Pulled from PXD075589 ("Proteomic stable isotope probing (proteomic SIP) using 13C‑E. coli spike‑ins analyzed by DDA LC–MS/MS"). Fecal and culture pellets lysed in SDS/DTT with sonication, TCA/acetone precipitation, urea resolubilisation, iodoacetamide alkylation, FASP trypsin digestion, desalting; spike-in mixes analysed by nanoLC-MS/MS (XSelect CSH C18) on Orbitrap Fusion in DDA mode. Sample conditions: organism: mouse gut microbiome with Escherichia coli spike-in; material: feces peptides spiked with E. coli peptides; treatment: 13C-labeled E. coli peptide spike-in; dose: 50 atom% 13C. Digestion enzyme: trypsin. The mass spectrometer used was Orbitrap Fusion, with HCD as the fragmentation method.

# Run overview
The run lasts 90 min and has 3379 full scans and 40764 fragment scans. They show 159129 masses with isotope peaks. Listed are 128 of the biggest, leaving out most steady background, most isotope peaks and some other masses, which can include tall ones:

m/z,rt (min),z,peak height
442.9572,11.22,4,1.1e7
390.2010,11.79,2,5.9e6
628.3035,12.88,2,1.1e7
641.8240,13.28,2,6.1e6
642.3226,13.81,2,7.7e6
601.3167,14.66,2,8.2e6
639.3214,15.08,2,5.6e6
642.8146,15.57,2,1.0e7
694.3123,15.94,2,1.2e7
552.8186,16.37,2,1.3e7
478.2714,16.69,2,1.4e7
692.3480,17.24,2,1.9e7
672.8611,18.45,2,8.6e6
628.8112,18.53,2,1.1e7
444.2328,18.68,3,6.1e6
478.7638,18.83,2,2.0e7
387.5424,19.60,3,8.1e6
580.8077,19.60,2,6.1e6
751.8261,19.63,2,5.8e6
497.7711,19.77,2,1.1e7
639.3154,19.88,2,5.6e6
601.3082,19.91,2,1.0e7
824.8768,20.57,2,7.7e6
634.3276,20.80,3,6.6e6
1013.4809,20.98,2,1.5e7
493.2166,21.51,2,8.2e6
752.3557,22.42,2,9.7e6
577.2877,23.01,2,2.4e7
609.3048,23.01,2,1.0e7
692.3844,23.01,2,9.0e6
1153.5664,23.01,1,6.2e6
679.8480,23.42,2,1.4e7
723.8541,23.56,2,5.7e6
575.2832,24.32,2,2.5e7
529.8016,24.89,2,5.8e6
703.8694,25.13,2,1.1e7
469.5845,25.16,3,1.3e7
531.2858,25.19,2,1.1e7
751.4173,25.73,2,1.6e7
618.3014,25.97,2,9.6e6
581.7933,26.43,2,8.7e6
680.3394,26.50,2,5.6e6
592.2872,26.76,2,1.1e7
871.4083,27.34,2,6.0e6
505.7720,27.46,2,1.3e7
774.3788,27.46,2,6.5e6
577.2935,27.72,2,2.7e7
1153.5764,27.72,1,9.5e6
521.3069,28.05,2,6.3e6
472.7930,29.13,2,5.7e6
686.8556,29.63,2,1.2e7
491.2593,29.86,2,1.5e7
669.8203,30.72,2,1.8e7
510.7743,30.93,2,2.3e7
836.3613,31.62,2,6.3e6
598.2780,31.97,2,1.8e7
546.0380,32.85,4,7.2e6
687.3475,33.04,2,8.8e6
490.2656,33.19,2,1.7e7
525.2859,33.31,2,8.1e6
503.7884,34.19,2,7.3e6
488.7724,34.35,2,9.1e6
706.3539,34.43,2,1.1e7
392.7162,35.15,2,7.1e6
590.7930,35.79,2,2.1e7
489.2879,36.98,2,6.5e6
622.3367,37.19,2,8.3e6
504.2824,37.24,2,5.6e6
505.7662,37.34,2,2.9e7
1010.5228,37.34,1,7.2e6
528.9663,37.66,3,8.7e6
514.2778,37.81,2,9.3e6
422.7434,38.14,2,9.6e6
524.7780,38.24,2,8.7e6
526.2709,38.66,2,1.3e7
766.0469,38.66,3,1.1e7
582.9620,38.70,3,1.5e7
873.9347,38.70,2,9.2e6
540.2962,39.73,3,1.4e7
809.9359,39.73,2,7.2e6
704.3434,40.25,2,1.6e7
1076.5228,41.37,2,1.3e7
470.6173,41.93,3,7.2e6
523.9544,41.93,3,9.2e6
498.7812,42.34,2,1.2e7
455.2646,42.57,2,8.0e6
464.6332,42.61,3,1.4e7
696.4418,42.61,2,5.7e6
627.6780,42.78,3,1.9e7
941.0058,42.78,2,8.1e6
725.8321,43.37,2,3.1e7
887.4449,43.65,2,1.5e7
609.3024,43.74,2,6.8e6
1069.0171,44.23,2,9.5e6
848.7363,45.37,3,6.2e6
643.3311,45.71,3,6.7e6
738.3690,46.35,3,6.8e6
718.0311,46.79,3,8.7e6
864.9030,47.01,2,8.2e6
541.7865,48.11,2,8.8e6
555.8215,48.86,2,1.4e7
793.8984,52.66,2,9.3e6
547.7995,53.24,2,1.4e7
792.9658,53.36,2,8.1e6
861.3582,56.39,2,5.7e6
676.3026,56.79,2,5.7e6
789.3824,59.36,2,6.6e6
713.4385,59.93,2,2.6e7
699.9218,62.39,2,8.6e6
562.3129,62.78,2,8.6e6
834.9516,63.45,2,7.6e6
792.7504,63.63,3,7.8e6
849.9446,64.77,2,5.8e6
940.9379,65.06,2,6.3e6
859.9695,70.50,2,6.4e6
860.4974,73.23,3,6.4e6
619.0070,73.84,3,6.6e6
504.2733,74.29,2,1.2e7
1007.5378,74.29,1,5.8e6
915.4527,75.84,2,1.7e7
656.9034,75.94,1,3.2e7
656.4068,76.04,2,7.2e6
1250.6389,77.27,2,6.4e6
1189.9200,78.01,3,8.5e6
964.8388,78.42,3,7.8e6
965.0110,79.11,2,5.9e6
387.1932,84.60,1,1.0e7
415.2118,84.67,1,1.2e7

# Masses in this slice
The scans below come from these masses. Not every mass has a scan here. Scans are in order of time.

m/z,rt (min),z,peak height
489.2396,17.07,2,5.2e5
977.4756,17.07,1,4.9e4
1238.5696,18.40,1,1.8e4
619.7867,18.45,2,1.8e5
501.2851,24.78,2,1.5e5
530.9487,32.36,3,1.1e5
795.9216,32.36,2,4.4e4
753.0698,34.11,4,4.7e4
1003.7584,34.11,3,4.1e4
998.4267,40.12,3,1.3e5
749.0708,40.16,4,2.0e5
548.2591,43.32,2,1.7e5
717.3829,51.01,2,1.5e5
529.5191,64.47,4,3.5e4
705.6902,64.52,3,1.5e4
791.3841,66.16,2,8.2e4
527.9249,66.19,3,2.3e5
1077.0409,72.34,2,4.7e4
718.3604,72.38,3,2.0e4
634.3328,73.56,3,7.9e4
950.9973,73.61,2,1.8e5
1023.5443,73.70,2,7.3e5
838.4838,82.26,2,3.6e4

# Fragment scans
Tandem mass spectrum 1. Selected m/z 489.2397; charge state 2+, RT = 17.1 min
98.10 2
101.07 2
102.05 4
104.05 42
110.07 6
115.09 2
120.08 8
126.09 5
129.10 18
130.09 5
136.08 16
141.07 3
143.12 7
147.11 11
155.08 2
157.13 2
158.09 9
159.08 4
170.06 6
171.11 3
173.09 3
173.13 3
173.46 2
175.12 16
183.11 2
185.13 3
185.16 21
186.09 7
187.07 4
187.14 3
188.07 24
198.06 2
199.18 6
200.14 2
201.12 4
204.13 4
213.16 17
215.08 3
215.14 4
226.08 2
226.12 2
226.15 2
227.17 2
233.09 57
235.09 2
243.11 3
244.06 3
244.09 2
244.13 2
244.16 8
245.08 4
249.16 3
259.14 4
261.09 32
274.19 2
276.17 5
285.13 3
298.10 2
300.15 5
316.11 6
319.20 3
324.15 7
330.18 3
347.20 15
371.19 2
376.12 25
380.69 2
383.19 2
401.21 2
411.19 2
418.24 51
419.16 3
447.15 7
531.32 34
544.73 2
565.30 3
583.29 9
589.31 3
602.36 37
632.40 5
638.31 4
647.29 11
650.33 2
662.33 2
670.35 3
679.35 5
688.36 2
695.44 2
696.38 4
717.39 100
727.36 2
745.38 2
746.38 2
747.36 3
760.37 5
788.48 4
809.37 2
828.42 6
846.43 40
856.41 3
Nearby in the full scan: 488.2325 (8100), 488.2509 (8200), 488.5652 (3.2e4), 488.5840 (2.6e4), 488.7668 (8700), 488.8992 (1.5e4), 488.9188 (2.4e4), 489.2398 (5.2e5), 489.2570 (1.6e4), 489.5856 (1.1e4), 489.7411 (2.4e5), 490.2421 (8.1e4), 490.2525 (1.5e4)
Interpretation: MEDALAATR - very strong
Assigned peaks: y7 = 717.39, a2 = 233.09, y4 = 418.24, imm(M) = 104.05, y8 = 846.43, y6 = 602.36, y5 = 531.32, b2 = 261.09, b3 = 376.12, y1 = 175.12, y3 = 347.20, y1-NH3 = 158.09, b4 = 447.15, y8-H2O = 828.42, EDA internal = 316.11, DAL internal = 300.15, y2 = 276.17, ED internal = 245.08, imm(E) = 102.05, y2-NH3 = 259.14, DA-CO internal = 159.08, DA internal = 187.07, AL internal = 185.13, y3-NH3 = 330.18, a4 = 419.16, AT internal = 173.09, y4-NH3 = 401.21, EDA-H2O internal = 298.10, AL-CO internal = 157.13, AAT-H2O internal = 226.12, DALA internal = 371.19, AT-H2O internal = 155.08, AAT internal = 244.13

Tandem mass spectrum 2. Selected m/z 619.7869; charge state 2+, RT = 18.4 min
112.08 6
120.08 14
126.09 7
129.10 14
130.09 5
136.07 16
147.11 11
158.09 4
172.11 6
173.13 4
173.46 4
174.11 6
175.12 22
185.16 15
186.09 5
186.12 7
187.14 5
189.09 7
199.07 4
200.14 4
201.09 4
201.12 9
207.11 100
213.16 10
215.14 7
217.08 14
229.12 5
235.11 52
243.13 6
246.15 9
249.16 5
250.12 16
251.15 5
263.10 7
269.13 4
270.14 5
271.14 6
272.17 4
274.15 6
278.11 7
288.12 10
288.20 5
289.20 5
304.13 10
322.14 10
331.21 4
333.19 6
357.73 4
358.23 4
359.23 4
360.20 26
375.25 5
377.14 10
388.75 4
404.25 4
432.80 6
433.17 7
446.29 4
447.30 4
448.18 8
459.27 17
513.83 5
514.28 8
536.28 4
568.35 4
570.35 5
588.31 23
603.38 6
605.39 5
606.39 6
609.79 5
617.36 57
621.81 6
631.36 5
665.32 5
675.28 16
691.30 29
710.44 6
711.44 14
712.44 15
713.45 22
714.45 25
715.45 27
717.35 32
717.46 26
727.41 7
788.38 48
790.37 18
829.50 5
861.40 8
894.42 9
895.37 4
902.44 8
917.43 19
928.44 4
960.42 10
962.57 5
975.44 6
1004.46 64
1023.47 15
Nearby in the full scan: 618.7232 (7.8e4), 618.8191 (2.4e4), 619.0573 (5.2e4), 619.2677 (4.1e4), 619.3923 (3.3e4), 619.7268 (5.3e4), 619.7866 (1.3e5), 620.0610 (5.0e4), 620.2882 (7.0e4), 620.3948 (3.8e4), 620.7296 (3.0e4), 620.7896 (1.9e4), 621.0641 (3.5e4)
Interpretation: SFSEAEEVGQR - very strong
Assigned peaks: a2 = 207.11, y9 = 1004.46, b2 = 235.11, y7 = 788.38, y6 = 717.35, y3 = 360.20, y5 = 588.31, y1 = 175.12, y8 = 917.43, y4 = 459.27, imm(F) = 120.08, b3-H2O = 304.13, b3 = 322.14, SEA internal = 288.12, b4-H2O = 433.17, y1-NH3 = 158.09

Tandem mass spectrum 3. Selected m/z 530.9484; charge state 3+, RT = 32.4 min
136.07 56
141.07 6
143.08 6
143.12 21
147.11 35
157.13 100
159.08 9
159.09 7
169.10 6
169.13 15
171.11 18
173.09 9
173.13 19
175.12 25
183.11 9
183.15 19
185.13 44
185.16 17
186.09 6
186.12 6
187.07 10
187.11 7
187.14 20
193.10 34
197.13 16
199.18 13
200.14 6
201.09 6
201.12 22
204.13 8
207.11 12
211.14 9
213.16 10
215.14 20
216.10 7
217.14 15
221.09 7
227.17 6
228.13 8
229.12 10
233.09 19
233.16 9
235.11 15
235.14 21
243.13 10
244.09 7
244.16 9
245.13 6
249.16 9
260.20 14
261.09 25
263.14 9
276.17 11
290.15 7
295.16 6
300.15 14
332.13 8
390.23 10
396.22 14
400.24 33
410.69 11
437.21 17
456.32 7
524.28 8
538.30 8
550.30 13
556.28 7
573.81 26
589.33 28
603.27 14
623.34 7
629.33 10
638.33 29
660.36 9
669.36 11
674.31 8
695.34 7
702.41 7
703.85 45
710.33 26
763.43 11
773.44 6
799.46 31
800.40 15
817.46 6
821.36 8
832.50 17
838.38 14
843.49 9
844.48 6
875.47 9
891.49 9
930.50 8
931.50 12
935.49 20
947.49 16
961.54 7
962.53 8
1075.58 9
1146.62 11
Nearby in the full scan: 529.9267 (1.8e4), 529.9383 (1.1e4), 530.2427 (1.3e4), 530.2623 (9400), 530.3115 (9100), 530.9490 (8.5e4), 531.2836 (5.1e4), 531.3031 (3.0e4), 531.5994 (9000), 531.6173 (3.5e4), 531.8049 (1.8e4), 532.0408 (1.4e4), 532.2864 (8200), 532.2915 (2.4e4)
Interpretation: ALMEANEGYRPVLK - very strong
Assigned peaks: a2 = 157.13, imm(Y) = 136.07, y12 2+ = 703.85, b2 = 185.13, y1 = 147.11, y11 2+ = 638.33, y10 2+ = 573.81, y7 = 832.50, y2 = 260.20, y10 = 1146.62, y11-H2O 2+ = 629.33, y9 = 1075.58, MEA internal = 332.13, y9 2+ = 538.30, y12-NH3 2+ = 695.34, y4 = 456.32, y8 = 961.54

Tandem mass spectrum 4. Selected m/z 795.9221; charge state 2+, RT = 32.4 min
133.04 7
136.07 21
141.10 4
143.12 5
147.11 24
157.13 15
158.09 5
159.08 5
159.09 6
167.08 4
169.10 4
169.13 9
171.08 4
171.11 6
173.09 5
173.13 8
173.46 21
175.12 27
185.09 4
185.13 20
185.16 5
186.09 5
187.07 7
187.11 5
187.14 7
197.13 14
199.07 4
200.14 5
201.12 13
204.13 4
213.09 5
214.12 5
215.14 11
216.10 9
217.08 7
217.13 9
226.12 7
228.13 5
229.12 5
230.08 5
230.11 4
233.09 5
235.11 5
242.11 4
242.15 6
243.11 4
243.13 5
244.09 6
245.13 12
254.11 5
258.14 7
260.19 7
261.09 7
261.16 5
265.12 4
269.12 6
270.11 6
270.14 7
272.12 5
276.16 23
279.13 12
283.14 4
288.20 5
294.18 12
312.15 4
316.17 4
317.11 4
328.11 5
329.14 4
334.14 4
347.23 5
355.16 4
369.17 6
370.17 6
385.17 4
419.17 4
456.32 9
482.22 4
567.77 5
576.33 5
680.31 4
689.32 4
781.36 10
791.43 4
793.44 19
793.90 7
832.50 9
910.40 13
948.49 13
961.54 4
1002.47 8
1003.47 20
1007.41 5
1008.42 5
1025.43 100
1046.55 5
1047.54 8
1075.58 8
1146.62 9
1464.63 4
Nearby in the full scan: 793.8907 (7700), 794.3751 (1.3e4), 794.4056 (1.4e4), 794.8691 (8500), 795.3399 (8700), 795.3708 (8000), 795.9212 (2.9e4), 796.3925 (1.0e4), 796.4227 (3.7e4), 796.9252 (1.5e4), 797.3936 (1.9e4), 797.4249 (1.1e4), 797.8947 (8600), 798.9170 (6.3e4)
The same neutral mass as scan 3, in a different charge state and at about the same time. Recurring here: that scan's b2, y1, y2, y4, y7, y8, y9 and y10.
Interpretation: ALMEANEGYRPVLK - very strong
Assigned peaks: y1 = 147.11, imm(Y) = 136.07, b2 = 185.13, a2 = 157.13, y10 = 1146.62, y7 = 832.50, y4 = 456.32, y9 = 1075.58, y2 = 260.19, y8 = 961.54, b3 = 316.17

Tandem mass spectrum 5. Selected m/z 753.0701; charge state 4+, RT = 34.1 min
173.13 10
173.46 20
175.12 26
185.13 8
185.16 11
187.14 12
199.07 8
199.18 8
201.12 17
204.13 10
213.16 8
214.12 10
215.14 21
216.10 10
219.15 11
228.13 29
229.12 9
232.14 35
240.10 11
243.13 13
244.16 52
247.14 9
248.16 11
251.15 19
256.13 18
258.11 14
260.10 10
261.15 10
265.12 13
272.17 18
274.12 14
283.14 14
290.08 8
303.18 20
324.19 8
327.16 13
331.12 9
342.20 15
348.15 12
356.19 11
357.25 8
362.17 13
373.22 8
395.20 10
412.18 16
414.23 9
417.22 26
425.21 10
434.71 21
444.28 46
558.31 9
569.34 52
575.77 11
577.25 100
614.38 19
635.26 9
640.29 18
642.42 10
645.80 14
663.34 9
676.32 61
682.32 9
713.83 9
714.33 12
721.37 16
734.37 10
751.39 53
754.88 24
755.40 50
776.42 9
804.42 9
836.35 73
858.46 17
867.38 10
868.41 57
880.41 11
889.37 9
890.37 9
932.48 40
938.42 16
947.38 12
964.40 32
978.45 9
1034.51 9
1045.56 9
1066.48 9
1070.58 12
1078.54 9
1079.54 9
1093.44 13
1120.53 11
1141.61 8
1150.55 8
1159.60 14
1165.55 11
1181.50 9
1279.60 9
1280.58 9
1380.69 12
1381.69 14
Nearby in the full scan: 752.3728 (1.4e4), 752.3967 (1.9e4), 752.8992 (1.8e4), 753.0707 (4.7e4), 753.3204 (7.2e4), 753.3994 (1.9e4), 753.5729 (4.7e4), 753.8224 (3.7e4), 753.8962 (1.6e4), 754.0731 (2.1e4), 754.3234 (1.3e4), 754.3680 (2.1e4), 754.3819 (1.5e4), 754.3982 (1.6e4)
Interpretation: LHGHLYM(+15.99)PGQEFTNDC(+57.02)EQC(+57.02)VC(+57.02)NAGR - very strong
Assigned peaks: y5 = 577.25, y7 = 836.35, y6 = 676.32, b7 = 868.41, y2 = 232.14, y8 = 964.40, y4 = 417.22, y1 = 175.12, b7 2+ = 434.71, y3 = 303.18, b2 = 251.15, b11 2+ = 640.29, b6 = 721.37, PGQE internal = 412.18, PGQ internal = 283.14, y9 = 1093.44, y8-NH3 = 947.38, b12 2+ 13C = 714.33, b10 2+ = 575.77, b12 2+ = 713.83, b5 = 558.31, TND internal = 331.12, b10 = 1150.55

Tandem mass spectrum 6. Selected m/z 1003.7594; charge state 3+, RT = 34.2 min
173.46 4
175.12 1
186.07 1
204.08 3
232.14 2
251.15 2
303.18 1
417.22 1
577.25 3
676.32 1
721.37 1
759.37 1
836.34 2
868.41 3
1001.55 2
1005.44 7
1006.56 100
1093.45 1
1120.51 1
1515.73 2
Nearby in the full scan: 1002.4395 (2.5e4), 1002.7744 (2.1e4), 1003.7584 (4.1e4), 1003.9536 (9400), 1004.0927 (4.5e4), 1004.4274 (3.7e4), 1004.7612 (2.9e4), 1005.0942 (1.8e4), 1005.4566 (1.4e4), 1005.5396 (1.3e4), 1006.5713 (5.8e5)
Same neutral mass as scan 5, at another charge and at about the same time. Recurring here: that scan's y1, y2, y3, y4, y5, y6, y7 and y9.
Interpretation: LHGHLYM(+15.99)PGQEFTNDC(+57.02)EQC(+57.02)VC(+57.02)NAGR - strong
Assigned peaks: b7 = 868.41, y5 = 577.25, y2 = 232.14, y7 = 836.34, b2 = 251.15, y1 = 175.12, y4 = 417.22, y6 = 676.32, y3 = 303.18, b6 = 721.37, y9 = 1093.45

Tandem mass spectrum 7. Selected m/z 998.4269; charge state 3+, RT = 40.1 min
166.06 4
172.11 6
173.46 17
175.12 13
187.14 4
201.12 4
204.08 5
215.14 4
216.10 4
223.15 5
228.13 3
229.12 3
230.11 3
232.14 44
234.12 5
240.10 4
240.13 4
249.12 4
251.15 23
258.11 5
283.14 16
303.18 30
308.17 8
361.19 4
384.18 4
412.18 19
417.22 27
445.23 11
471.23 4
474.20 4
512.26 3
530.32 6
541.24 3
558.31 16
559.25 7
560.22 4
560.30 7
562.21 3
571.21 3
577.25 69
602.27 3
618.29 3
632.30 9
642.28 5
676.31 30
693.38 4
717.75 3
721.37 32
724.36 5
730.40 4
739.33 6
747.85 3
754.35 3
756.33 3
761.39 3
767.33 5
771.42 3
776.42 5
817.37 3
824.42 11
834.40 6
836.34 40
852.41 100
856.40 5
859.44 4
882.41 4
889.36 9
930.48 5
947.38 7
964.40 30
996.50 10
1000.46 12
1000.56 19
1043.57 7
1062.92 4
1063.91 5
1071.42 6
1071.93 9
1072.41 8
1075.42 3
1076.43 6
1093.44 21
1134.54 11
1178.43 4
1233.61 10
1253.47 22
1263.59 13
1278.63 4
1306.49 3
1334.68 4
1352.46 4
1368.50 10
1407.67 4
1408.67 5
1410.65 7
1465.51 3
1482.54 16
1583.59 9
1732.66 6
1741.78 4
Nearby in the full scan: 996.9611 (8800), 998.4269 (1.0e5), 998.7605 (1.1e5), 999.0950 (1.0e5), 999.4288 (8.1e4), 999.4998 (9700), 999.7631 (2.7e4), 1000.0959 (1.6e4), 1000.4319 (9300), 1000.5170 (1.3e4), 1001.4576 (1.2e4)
Relative to scan 5, this peptide measures about 15.99 Da lighter. The peaks in common include scan 5's y2, y3, y4, y5, y6, y7, y8 and y9. Moved by the same mass, divided by the ion's charge: scan 5's b7 to 852.41, b10 to 1134.54, b11 2+ to 632.30.
Interpretation: LHGHLYMPGQEFTNDC(+57.02)EQC(+57.02)VC(+57.02)NAGR - very strong
Assigned peaks: b7 = 852.41, y5 = 577.25, y2 = 232.14, y7 = 836.34, b6 = 721.37, y8 = 964.40, y6 = 676.31, y3 = 303.18, y4 = 417.22, b2 = 251.15, y10 = 1253.47, y9 = 1093.44, PGQE internal = 412.18, PGQ internal = 283.14, y12 = 1482.54, b5 = 558.31, b11 = 1263.59, y1 = 175.12, a7 = 824.42, b10 = 1134.54, b4 = 445.23, y11 = 1368.50, y18 2+ 13C = 1071.93, y13 = 1583.59, b11 2+ = 632.30, b3 = 308.17, b12 = 1410.65, PGQEF internal = 559.25, y8-NH3 = 947.38, b7-H2O = 834.40, a5 = 530.32, y18 2+ = 1071.42, a2 = 223.15, QE internal = 258.11, GHLY internal = 471.23, TN internal = 216.10, a6 = 693.38, FT internal = 249.12, y5-NH3 = 560.22, b6 2+ = 361.19, QE-H2O internal = 240.10, y12-NH3 = 1465.51, QE-CO internal = 230.11

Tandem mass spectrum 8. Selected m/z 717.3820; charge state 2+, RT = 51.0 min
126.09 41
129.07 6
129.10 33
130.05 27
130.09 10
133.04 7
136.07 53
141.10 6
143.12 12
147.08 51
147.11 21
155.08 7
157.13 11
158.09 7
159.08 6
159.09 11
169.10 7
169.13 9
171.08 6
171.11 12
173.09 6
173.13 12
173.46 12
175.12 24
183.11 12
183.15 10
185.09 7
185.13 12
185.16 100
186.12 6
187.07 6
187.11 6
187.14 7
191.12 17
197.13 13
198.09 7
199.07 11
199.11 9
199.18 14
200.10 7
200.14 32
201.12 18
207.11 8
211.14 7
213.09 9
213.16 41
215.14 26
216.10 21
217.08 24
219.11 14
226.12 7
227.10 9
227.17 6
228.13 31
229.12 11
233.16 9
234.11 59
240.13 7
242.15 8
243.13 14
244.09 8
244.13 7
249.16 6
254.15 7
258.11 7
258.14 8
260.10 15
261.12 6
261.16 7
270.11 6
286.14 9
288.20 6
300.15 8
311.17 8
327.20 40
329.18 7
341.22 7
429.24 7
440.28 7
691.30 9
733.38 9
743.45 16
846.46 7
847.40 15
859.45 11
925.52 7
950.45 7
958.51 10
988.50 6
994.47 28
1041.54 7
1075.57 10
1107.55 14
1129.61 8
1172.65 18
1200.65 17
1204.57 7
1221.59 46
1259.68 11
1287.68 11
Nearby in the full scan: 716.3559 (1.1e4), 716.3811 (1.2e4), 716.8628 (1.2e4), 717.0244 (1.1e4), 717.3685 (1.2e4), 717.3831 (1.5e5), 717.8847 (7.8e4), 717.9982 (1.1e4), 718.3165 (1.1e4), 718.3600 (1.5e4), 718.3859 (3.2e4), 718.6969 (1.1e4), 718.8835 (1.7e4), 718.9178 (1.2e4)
Interpretation: VINLFRPTMGASQ - very strong
Assigned peaks: a2 = 185.16, y2 = 234.11, y1 = 147.08, y11 = 1221.59, b2 = 213.16, b3 = 327.20, y9 = 994.47, y1-NH3 = 130.05, y2-NH3 = 217.08, y2-H2O = 216.10, a11 = 1172.65, b11 = 1200.65, b6 = 743.45, y8 = 847.40, MGA internal = 260.10, y10 = 1107.55, a12 = 1259.68, b12 = 1287.68, y7 = 691.30, b10 = 1129.61, y11-NH3 = 1204.57, INL internal = 341.22, b4 = 440.28, y1-H2O = 129.07

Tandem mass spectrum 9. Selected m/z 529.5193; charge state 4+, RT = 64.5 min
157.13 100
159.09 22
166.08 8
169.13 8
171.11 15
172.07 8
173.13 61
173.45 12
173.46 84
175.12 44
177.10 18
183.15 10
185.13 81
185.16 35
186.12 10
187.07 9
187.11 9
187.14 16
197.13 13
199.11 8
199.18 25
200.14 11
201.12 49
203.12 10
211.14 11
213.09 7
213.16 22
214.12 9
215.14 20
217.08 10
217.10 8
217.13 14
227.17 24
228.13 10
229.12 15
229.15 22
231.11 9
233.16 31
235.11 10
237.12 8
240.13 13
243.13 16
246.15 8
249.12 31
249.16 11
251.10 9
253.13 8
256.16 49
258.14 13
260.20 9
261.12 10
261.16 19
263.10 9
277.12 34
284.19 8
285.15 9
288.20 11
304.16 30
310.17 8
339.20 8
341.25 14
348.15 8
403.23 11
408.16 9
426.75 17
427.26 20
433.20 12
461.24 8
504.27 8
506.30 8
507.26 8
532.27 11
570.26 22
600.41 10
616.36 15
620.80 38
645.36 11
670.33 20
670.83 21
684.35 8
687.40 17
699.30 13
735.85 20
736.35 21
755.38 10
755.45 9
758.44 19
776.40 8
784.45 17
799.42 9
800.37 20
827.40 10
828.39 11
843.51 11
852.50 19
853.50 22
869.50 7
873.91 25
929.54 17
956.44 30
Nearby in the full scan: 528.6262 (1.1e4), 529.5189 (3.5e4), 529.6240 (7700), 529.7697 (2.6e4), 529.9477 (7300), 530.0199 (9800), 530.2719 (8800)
Interpretation: IAALFEMVGNIEKEHEER - very strong
Assigned peaks: a2 = 157.13, b2 = 185.13, b3 = 256.16, y1 = 175.12, y10 2+ = 620.80, y7 = 956.44, y2 = 304.16, y14 2+ = 873.91, y4 = 570.26, y11 2+ 13C = 670.83, y12 2+ 13C = 736.35, y13 2+ = 800.37, y12 2+ = 735.85, y11 2+ = 670.33, y5 = 699.30, y3 = 433.20, b6 = 645.36, AALF internal = 403.23, y6 = 827.40, FEM internal = 408.16, GNI internal = 285.15, b7 = 776.40, ALFE internal = 461.24

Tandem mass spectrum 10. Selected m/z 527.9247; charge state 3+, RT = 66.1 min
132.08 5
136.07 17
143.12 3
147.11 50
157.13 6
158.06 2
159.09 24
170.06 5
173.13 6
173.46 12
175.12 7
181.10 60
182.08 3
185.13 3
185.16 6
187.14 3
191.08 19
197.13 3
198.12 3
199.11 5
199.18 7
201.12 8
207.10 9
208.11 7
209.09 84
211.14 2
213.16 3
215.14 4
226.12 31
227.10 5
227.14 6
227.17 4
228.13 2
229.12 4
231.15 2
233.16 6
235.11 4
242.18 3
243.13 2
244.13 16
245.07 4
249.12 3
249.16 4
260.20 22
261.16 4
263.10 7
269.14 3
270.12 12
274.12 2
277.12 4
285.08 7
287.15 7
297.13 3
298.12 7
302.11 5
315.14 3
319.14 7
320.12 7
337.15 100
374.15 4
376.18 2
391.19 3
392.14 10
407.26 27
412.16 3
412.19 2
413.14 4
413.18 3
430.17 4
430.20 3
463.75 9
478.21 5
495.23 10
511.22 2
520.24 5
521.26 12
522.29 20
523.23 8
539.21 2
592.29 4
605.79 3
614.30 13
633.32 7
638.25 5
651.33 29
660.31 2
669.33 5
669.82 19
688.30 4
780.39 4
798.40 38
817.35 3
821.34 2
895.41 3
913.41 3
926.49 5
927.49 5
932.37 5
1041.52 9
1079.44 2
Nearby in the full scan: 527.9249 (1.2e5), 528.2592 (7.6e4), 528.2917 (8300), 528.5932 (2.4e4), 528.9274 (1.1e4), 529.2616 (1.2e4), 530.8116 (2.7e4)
Interpretation: EPQWDKFEDFLK - very strong
Assigned peaks: b3-H2O = 337.15, b2-H2O = 209.09, y1 = 147.11, y6 = 798.40, PQ internal = 226.12, y5 = 651.33, y3 = 407.26, imm(W) = 159.09, y2 = 260.20, y4 = 522.29, y10-NH3 2+ = 669.82, DK internal = 244.13, y9 2+ = 614.30, y8 2+ = 521.26, FED internal = 392.14, y7 2+ = 463.75, y8 = 1041.52, b4-H2O = 523.23, y5-H2O = 633.32, QW-CO internal = 287.15, DF internal = 263.10, FL-CO internal = 233.16, WD internal = 302.11, b5-H2O = 638.25, DKFE internal = 520.24, y10-H2O 2+ = 669.33, b2 = 227.10, y7 13C = 927.49, a2 = 199.11, y7 = 926.49, ED internal = 245.07, y6-H2O = 780.39, FL internal = 261.16, QWD internal = 430.17, FE internal = 277.12, DF-CO internal = 235.11, y9-NH3 2+ = 605.79, y2-H2O = 242.18, WDK internal = 430.20, QW internal = 315.14, PQ-CO internal = 198.12, b7-H2O = 913.41, DKF internal = 391.19, FE-CO internal = 249.12, PQW internal = 412.19, WD-CO internal = 274.12, DFL internal = 376.18, FEDF internal = 539.21

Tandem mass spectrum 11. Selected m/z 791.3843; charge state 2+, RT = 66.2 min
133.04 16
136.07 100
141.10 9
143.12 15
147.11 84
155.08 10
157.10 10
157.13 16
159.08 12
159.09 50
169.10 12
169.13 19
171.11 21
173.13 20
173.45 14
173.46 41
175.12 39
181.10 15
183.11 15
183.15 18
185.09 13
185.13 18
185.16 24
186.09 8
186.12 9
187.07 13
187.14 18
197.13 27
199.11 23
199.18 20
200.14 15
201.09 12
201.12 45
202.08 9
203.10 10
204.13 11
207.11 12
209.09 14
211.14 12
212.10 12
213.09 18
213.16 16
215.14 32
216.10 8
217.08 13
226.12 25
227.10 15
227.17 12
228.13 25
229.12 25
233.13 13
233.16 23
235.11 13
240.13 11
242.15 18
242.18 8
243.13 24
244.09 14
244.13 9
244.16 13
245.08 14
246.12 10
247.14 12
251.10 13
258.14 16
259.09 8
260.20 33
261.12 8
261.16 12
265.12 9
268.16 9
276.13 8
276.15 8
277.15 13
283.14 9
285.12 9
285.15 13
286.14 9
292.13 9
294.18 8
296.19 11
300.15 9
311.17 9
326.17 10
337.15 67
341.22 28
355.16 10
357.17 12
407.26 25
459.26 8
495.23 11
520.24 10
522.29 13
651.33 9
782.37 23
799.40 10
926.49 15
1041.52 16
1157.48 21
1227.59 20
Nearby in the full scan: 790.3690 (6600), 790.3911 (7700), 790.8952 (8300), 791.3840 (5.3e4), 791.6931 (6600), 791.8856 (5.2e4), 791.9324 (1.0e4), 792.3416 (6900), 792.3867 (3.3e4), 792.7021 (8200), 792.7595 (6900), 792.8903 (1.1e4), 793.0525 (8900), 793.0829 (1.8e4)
Same neutral mass as scan 10, at another charge and at about the same time. The peaks in common include that scan's b2, y1, y2, y3, y4, y5, y7 and y8.
Interpretation: EPQWDKFEDFLK - very strong
Assigned peaks: y1 = 147.11, b3-H2O = 337.15, imm(W) = 159.09, y2 = 260.20, y3 = 407.26, a2 = 199.11, precursor-H2O 2+ = 782.37, b9-H2O = 1157.48, y9 = 1227.59, y8 = 1041.52, b2 = 227.10, y7 = 926.49, b2-H2O = 209.09, y4 = 522.29, b3 = 355.16, y5 = 651.33, y2-H2O = 242.18

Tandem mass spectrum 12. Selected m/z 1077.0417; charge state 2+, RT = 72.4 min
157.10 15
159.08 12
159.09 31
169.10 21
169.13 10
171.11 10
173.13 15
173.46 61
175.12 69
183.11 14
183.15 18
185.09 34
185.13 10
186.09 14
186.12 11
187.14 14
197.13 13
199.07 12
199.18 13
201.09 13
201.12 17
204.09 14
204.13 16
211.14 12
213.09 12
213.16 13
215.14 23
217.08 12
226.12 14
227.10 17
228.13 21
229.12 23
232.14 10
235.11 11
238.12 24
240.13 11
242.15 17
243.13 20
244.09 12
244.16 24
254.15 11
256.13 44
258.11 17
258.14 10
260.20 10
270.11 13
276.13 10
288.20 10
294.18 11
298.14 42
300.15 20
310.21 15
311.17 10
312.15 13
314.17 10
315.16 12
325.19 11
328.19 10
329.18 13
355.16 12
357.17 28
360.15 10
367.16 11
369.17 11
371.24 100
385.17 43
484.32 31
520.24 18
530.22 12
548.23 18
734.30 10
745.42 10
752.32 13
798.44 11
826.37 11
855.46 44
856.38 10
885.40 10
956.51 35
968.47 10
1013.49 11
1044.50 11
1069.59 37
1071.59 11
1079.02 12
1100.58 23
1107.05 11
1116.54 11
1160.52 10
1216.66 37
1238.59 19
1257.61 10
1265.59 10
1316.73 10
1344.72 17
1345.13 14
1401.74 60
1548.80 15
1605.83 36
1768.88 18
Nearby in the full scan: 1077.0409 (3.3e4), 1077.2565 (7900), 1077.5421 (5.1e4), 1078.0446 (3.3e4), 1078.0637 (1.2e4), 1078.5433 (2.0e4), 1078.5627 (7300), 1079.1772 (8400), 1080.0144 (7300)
Interpretation: SPAEYGFGQFLTGGQEIPVR - very strong
Assigned peaks: y3 = 371.24, y1 = 175.12, y13 = 1401.74, y8 = 855.46, b3 = 256.13, b4 = 385.17, PAE internal = 298.14, y10 = 1069.59, y11 = 1216.66, y15 = 1605.83, y9 = 956.51, b2 = 185.09, y4 = 484.32, a4 = 357.17, b3-H2O = 238.12, LT internal = 215.14, a3 = 228.13, PA internal = 169.10, EI internal = 243.13, a5 = 520.24, IP-CO internal = 183.15, y16 = 1768.88, b5 = 548.23, QE internal = 258.11, y12 = 1344.72, IPV internal = 310.21, a2 = 157.10, y14 = 1548.80, LT-CO internal = 187.14, GQ internal = 186.09, PV internal = 197.13, LTGG internal = 329.18, AE internal = 201.09, b7 = 752.32, b5-H2O = 530.22, TG internal = 159.08, IP internal = 211.14, y7 = 798.44, b4-H2O = 367.16, QF internal = 276.13, b7-H2O = 734.30, PV-CO internal = 169.13

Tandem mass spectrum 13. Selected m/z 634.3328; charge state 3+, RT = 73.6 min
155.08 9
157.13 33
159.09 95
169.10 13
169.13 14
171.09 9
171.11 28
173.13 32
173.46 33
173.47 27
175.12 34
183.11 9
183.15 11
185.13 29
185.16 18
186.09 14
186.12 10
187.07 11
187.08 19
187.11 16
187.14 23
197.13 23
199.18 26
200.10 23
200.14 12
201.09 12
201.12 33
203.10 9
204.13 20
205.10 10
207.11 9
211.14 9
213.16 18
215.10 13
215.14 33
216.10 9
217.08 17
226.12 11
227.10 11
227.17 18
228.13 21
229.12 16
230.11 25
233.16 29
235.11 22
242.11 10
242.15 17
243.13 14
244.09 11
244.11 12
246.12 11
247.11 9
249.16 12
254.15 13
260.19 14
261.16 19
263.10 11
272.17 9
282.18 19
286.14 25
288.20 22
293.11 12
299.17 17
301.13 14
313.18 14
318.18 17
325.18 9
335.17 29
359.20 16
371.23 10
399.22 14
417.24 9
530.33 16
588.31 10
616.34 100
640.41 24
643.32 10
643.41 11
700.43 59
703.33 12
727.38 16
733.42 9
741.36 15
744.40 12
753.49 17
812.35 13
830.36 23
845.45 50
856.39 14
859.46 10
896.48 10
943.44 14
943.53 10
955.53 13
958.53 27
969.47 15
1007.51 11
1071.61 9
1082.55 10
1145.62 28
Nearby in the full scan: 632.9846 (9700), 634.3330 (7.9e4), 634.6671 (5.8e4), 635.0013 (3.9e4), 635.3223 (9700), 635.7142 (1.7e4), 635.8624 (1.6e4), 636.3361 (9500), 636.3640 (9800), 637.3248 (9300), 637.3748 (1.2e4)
Interpretation: GGWTDVDVIITQPAIMGK - strong
Assigned peaks: y6 = 616.34, imm(W) = 159.09, y8 = 845.45, y3 = 335.17, y9 = 958.53, b8 = 830.36, y2 = 204.13, PAI internal = 282.18, y2-NH3 = 187.11, y7-NH3 = 727.38, b9 = 943.44, b3 = 301.13, b8-H2O = 812.35, y7 = 744.40, y2-H2O = 186.12, y10 = 1071.61

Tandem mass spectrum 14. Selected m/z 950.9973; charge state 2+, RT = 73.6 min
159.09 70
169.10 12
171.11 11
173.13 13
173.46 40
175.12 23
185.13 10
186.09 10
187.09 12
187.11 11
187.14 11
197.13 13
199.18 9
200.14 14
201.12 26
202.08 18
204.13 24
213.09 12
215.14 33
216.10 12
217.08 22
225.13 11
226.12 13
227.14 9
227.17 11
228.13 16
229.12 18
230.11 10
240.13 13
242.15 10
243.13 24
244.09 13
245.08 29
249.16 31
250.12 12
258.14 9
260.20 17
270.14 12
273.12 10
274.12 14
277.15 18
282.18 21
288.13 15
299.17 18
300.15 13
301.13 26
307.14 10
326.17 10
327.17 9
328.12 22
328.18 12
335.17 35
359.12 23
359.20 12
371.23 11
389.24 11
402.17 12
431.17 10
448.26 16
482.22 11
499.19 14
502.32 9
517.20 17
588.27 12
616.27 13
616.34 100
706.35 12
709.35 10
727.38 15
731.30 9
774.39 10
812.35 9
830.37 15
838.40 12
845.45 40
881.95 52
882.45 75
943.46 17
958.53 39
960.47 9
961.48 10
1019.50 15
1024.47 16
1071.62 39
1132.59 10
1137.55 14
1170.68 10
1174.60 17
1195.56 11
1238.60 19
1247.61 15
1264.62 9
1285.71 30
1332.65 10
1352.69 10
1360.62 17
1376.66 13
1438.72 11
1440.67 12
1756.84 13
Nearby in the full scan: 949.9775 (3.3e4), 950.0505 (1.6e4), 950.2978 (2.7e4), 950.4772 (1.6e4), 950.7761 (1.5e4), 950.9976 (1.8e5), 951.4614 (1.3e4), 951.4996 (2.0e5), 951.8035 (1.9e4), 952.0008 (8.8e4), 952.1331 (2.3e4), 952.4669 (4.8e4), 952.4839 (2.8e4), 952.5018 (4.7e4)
The same neutral mass as scan 13, in a different charge state and at about the same time. Shared peaks include that scan's b3, b8, y2, y3, y6, y8, y9 and y10.
Interpretation: GGWTDVDVIITQPAIMGK - very strong
Assigned peaks: y6 = 616.34, imm(W) = 159.09, y8 = 845.45, y10 = 1071.62, y9 = 958.53, y3 = 335.17, y12 = 1285.71, b3 = 301.13, y2 = 204.13, PAI internal = 282.18, b5 = 517.20, y4 = 448.26, b8 = 830.37, y7-NH3 = 727.38, b5-H2O = 499.19, b6 = 616.27, a6 = 588.27, DVI internal = 328.18, b4 = 402.17, y2-NH3 = 187.11, y11 = 1170.68, TDVD internal = 431.17, b7 = 731.30, b8-H2O = 812.35, TQP internal = 327.17

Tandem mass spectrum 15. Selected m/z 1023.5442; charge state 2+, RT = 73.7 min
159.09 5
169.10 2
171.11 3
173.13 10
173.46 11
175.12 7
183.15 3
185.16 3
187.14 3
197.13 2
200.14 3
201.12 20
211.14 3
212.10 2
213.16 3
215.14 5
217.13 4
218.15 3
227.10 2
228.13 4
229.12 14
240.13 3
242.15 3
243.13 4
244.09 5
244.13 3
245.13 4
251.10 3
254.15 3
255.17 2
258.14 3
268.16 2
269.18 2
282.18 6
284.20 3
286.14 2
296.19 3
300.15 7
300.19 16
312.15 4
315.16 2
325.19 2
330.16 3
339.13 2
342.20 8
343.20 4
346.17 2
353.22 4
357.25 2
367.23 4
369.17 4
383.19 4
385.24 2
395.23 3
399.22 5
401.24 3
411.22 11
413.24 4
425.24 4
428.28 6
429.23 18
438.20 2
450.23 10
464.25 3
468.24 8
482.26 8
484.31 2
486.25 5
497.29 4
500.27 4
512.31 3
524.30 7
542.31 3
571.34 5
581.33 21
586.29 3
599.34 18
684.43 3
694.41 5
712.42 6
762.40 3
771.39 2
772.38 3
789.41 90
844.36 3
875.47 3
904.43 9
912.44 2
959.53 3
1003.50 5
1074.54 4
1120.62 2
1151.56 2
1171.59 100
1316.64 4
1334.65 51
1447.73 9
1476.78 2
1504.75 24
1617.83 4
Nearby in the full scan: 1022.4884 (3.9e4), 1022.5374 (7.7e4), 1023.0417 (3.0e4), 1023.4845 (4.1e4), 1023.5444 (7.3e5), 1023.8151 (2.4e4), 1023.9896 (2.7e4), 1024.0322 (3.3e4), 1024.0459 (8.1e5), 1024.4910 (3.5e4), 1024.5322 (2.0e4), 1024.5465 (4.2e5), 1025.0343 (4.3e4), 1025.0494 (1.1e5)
Interpretation: SIVELGIYPAVDPLESTSR - very strong
Assigned peaks: y11 = 1171.59, y7 = 789.41, y12 = 1334.65, y14 = 1504.75, b6-H2O = 581.33, b2 = 201.12, b4 = 429.23, b6 = 599.34, b3 = 300.19, VE internal = 229.12, b4-H2O = 411.22, a2 = 173.13, y4 = 450.23, y13 = 1447.73, y8 = 904.43, IVE internal = 342.20, y1 = 175.12, ELG internal = 300.15, b5-H2O = 524.30, b3-H2O = 282.18, b7 = 712.42, EL-CO internal = 215.14, y9 = 1003.50, a6 = 571.34, VELG internal = 399.22, b7-H2O = 694.41, y10 = 1074.54, VDP internal = 312.15, y15 = 1617.83, PAVD internal = 383.19, y12-H2O = 1316.64, ELGI internal = 413.24, EL internal = 243.13, VDPL internal = 425.24, b5 = 542.31, PL internal = 211.14, IV internal = 213.16, PL-CO internal = 183.15, y7-NH3 = 772.38, LG internal = 171.11, LGI internal = 284.20, a4 = 401.24, IV-CO internal = 185.16, y11 2+ = 586.29, LES internal = 330.16, b8 = 875.47, a7 = 684.43, PAV internal = 268.16, PA internal = 169.10, AVD internal = 286.14, y7-H2O = 771.39

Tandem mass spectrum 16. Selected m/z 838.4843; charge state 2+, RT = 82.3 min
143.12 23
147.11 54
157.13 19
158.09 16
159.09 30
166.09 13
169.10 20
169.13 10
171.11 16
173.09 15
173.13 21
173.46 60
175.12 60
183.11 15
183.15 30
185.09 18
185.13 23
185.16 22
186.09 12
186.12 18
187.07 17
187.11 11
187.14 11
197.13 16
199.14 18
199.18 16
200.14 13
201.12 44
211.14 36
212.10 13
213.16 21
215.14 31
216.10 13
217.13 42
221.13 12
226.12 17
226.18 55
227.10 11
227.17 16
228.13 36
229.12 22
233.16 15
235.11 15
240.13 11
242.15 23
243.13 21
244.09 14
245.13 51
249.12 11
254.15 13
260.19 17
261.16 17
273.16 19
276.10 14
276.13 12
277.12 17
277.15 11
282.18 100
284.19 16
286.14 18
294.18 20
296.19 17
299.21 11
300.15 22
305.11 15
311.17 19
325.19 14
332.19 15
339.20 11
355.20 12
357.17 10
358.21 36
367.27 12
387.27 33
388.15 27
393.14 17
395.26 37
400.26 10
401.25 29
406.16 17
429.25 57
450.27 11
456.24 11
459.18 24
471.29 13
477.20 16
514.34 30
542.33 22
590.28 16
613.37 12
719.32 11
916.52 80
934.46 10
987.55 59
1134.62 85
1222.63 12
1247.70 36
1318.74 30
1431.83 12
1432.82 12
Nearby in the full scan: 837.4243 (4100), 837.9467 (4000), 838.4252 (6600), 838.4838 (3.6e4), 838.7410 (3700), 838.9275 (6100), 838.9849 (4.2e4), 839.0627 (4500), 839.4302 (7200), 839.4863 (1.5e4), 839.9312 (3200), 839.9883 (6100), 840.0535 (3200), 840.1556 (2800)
Interpretation: FPLALFAPLGFDLVR - very strong
Assigned peaks: PLA internal = 282.18, y10 = 1134.62, y8 = 916.52, y1 = 175.12, y9 = 987.55, b4 = 429.25, b2 = 245.13, a2 = 217.13, PLAL internal = 395.26, b3 = 358.21, y11 = 1247.70, y3 = 387.27, a5 = 514.34, y12 = 1318.74, a4 = 401.25, b5 = 542.33, y1-NH3 = 158.09, ALF internal = 332.19, PLALFA internal = 613.37, y13 13C = 1432.82, y13 = 1431.83, APLG internal = 339.20

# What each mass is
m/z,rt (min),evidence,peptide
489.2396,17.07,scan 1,MEDALAATR
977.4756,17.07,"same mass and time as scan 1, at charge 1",MEDALAATR
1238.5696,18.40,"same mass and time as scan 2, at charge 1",SFSEAEEVGQR
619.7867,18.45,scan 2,SFSEAEEVGQR
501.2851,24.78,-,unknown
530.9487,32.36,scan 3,ALMEANEGYRPVLK
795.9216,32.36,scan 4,ALMEANEGYRPVLK
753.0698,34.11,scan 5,LHGHLYM(+15.99)PGQEFTNDC(+57.02)EQC(+57.02)VC(+57.02)NAGR
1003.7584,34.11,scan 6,LHGHLYM(+15.99)PGQEFTNDC(+57.02)EQC(+57.02)VC(+57.02)NAGR
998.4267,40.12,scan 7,LHGHLYMPGQEFTNDC(+57.02)EQC(+57.02)VC(+57.02)NAGR
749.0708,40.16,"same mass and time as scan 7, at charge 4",LHGHLYMPGQEFTNDC(+57.02)EQC(+57.02)VC(+57.02)NAGR
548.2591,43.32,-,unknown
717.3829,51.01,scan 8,VINLFRPTMGASQ
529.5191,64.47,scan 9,IAALFEMVGNIEKEHEER
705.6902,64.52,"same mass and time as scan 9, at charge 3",IAALFEMVGNIEKEHEER
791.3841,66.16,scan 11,EPQWDKFEDFLK
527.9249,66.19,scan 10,EPQWDKFEDFLK
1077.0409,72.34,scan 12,SPAEYGFGQFLTGGQEIPVR
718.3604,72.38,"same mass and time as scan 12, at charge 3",SPAEYGFGQFLTGGQEIPVR
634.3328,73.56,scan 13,GGWTDVDVIITQPAIMGK
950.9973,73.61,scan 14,GGWTDVDVIITQPAIMGK
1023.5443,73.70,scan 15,SIVELGIYPAVDPLESTSR
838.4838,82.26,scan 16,FPLALFAPLGFDLVR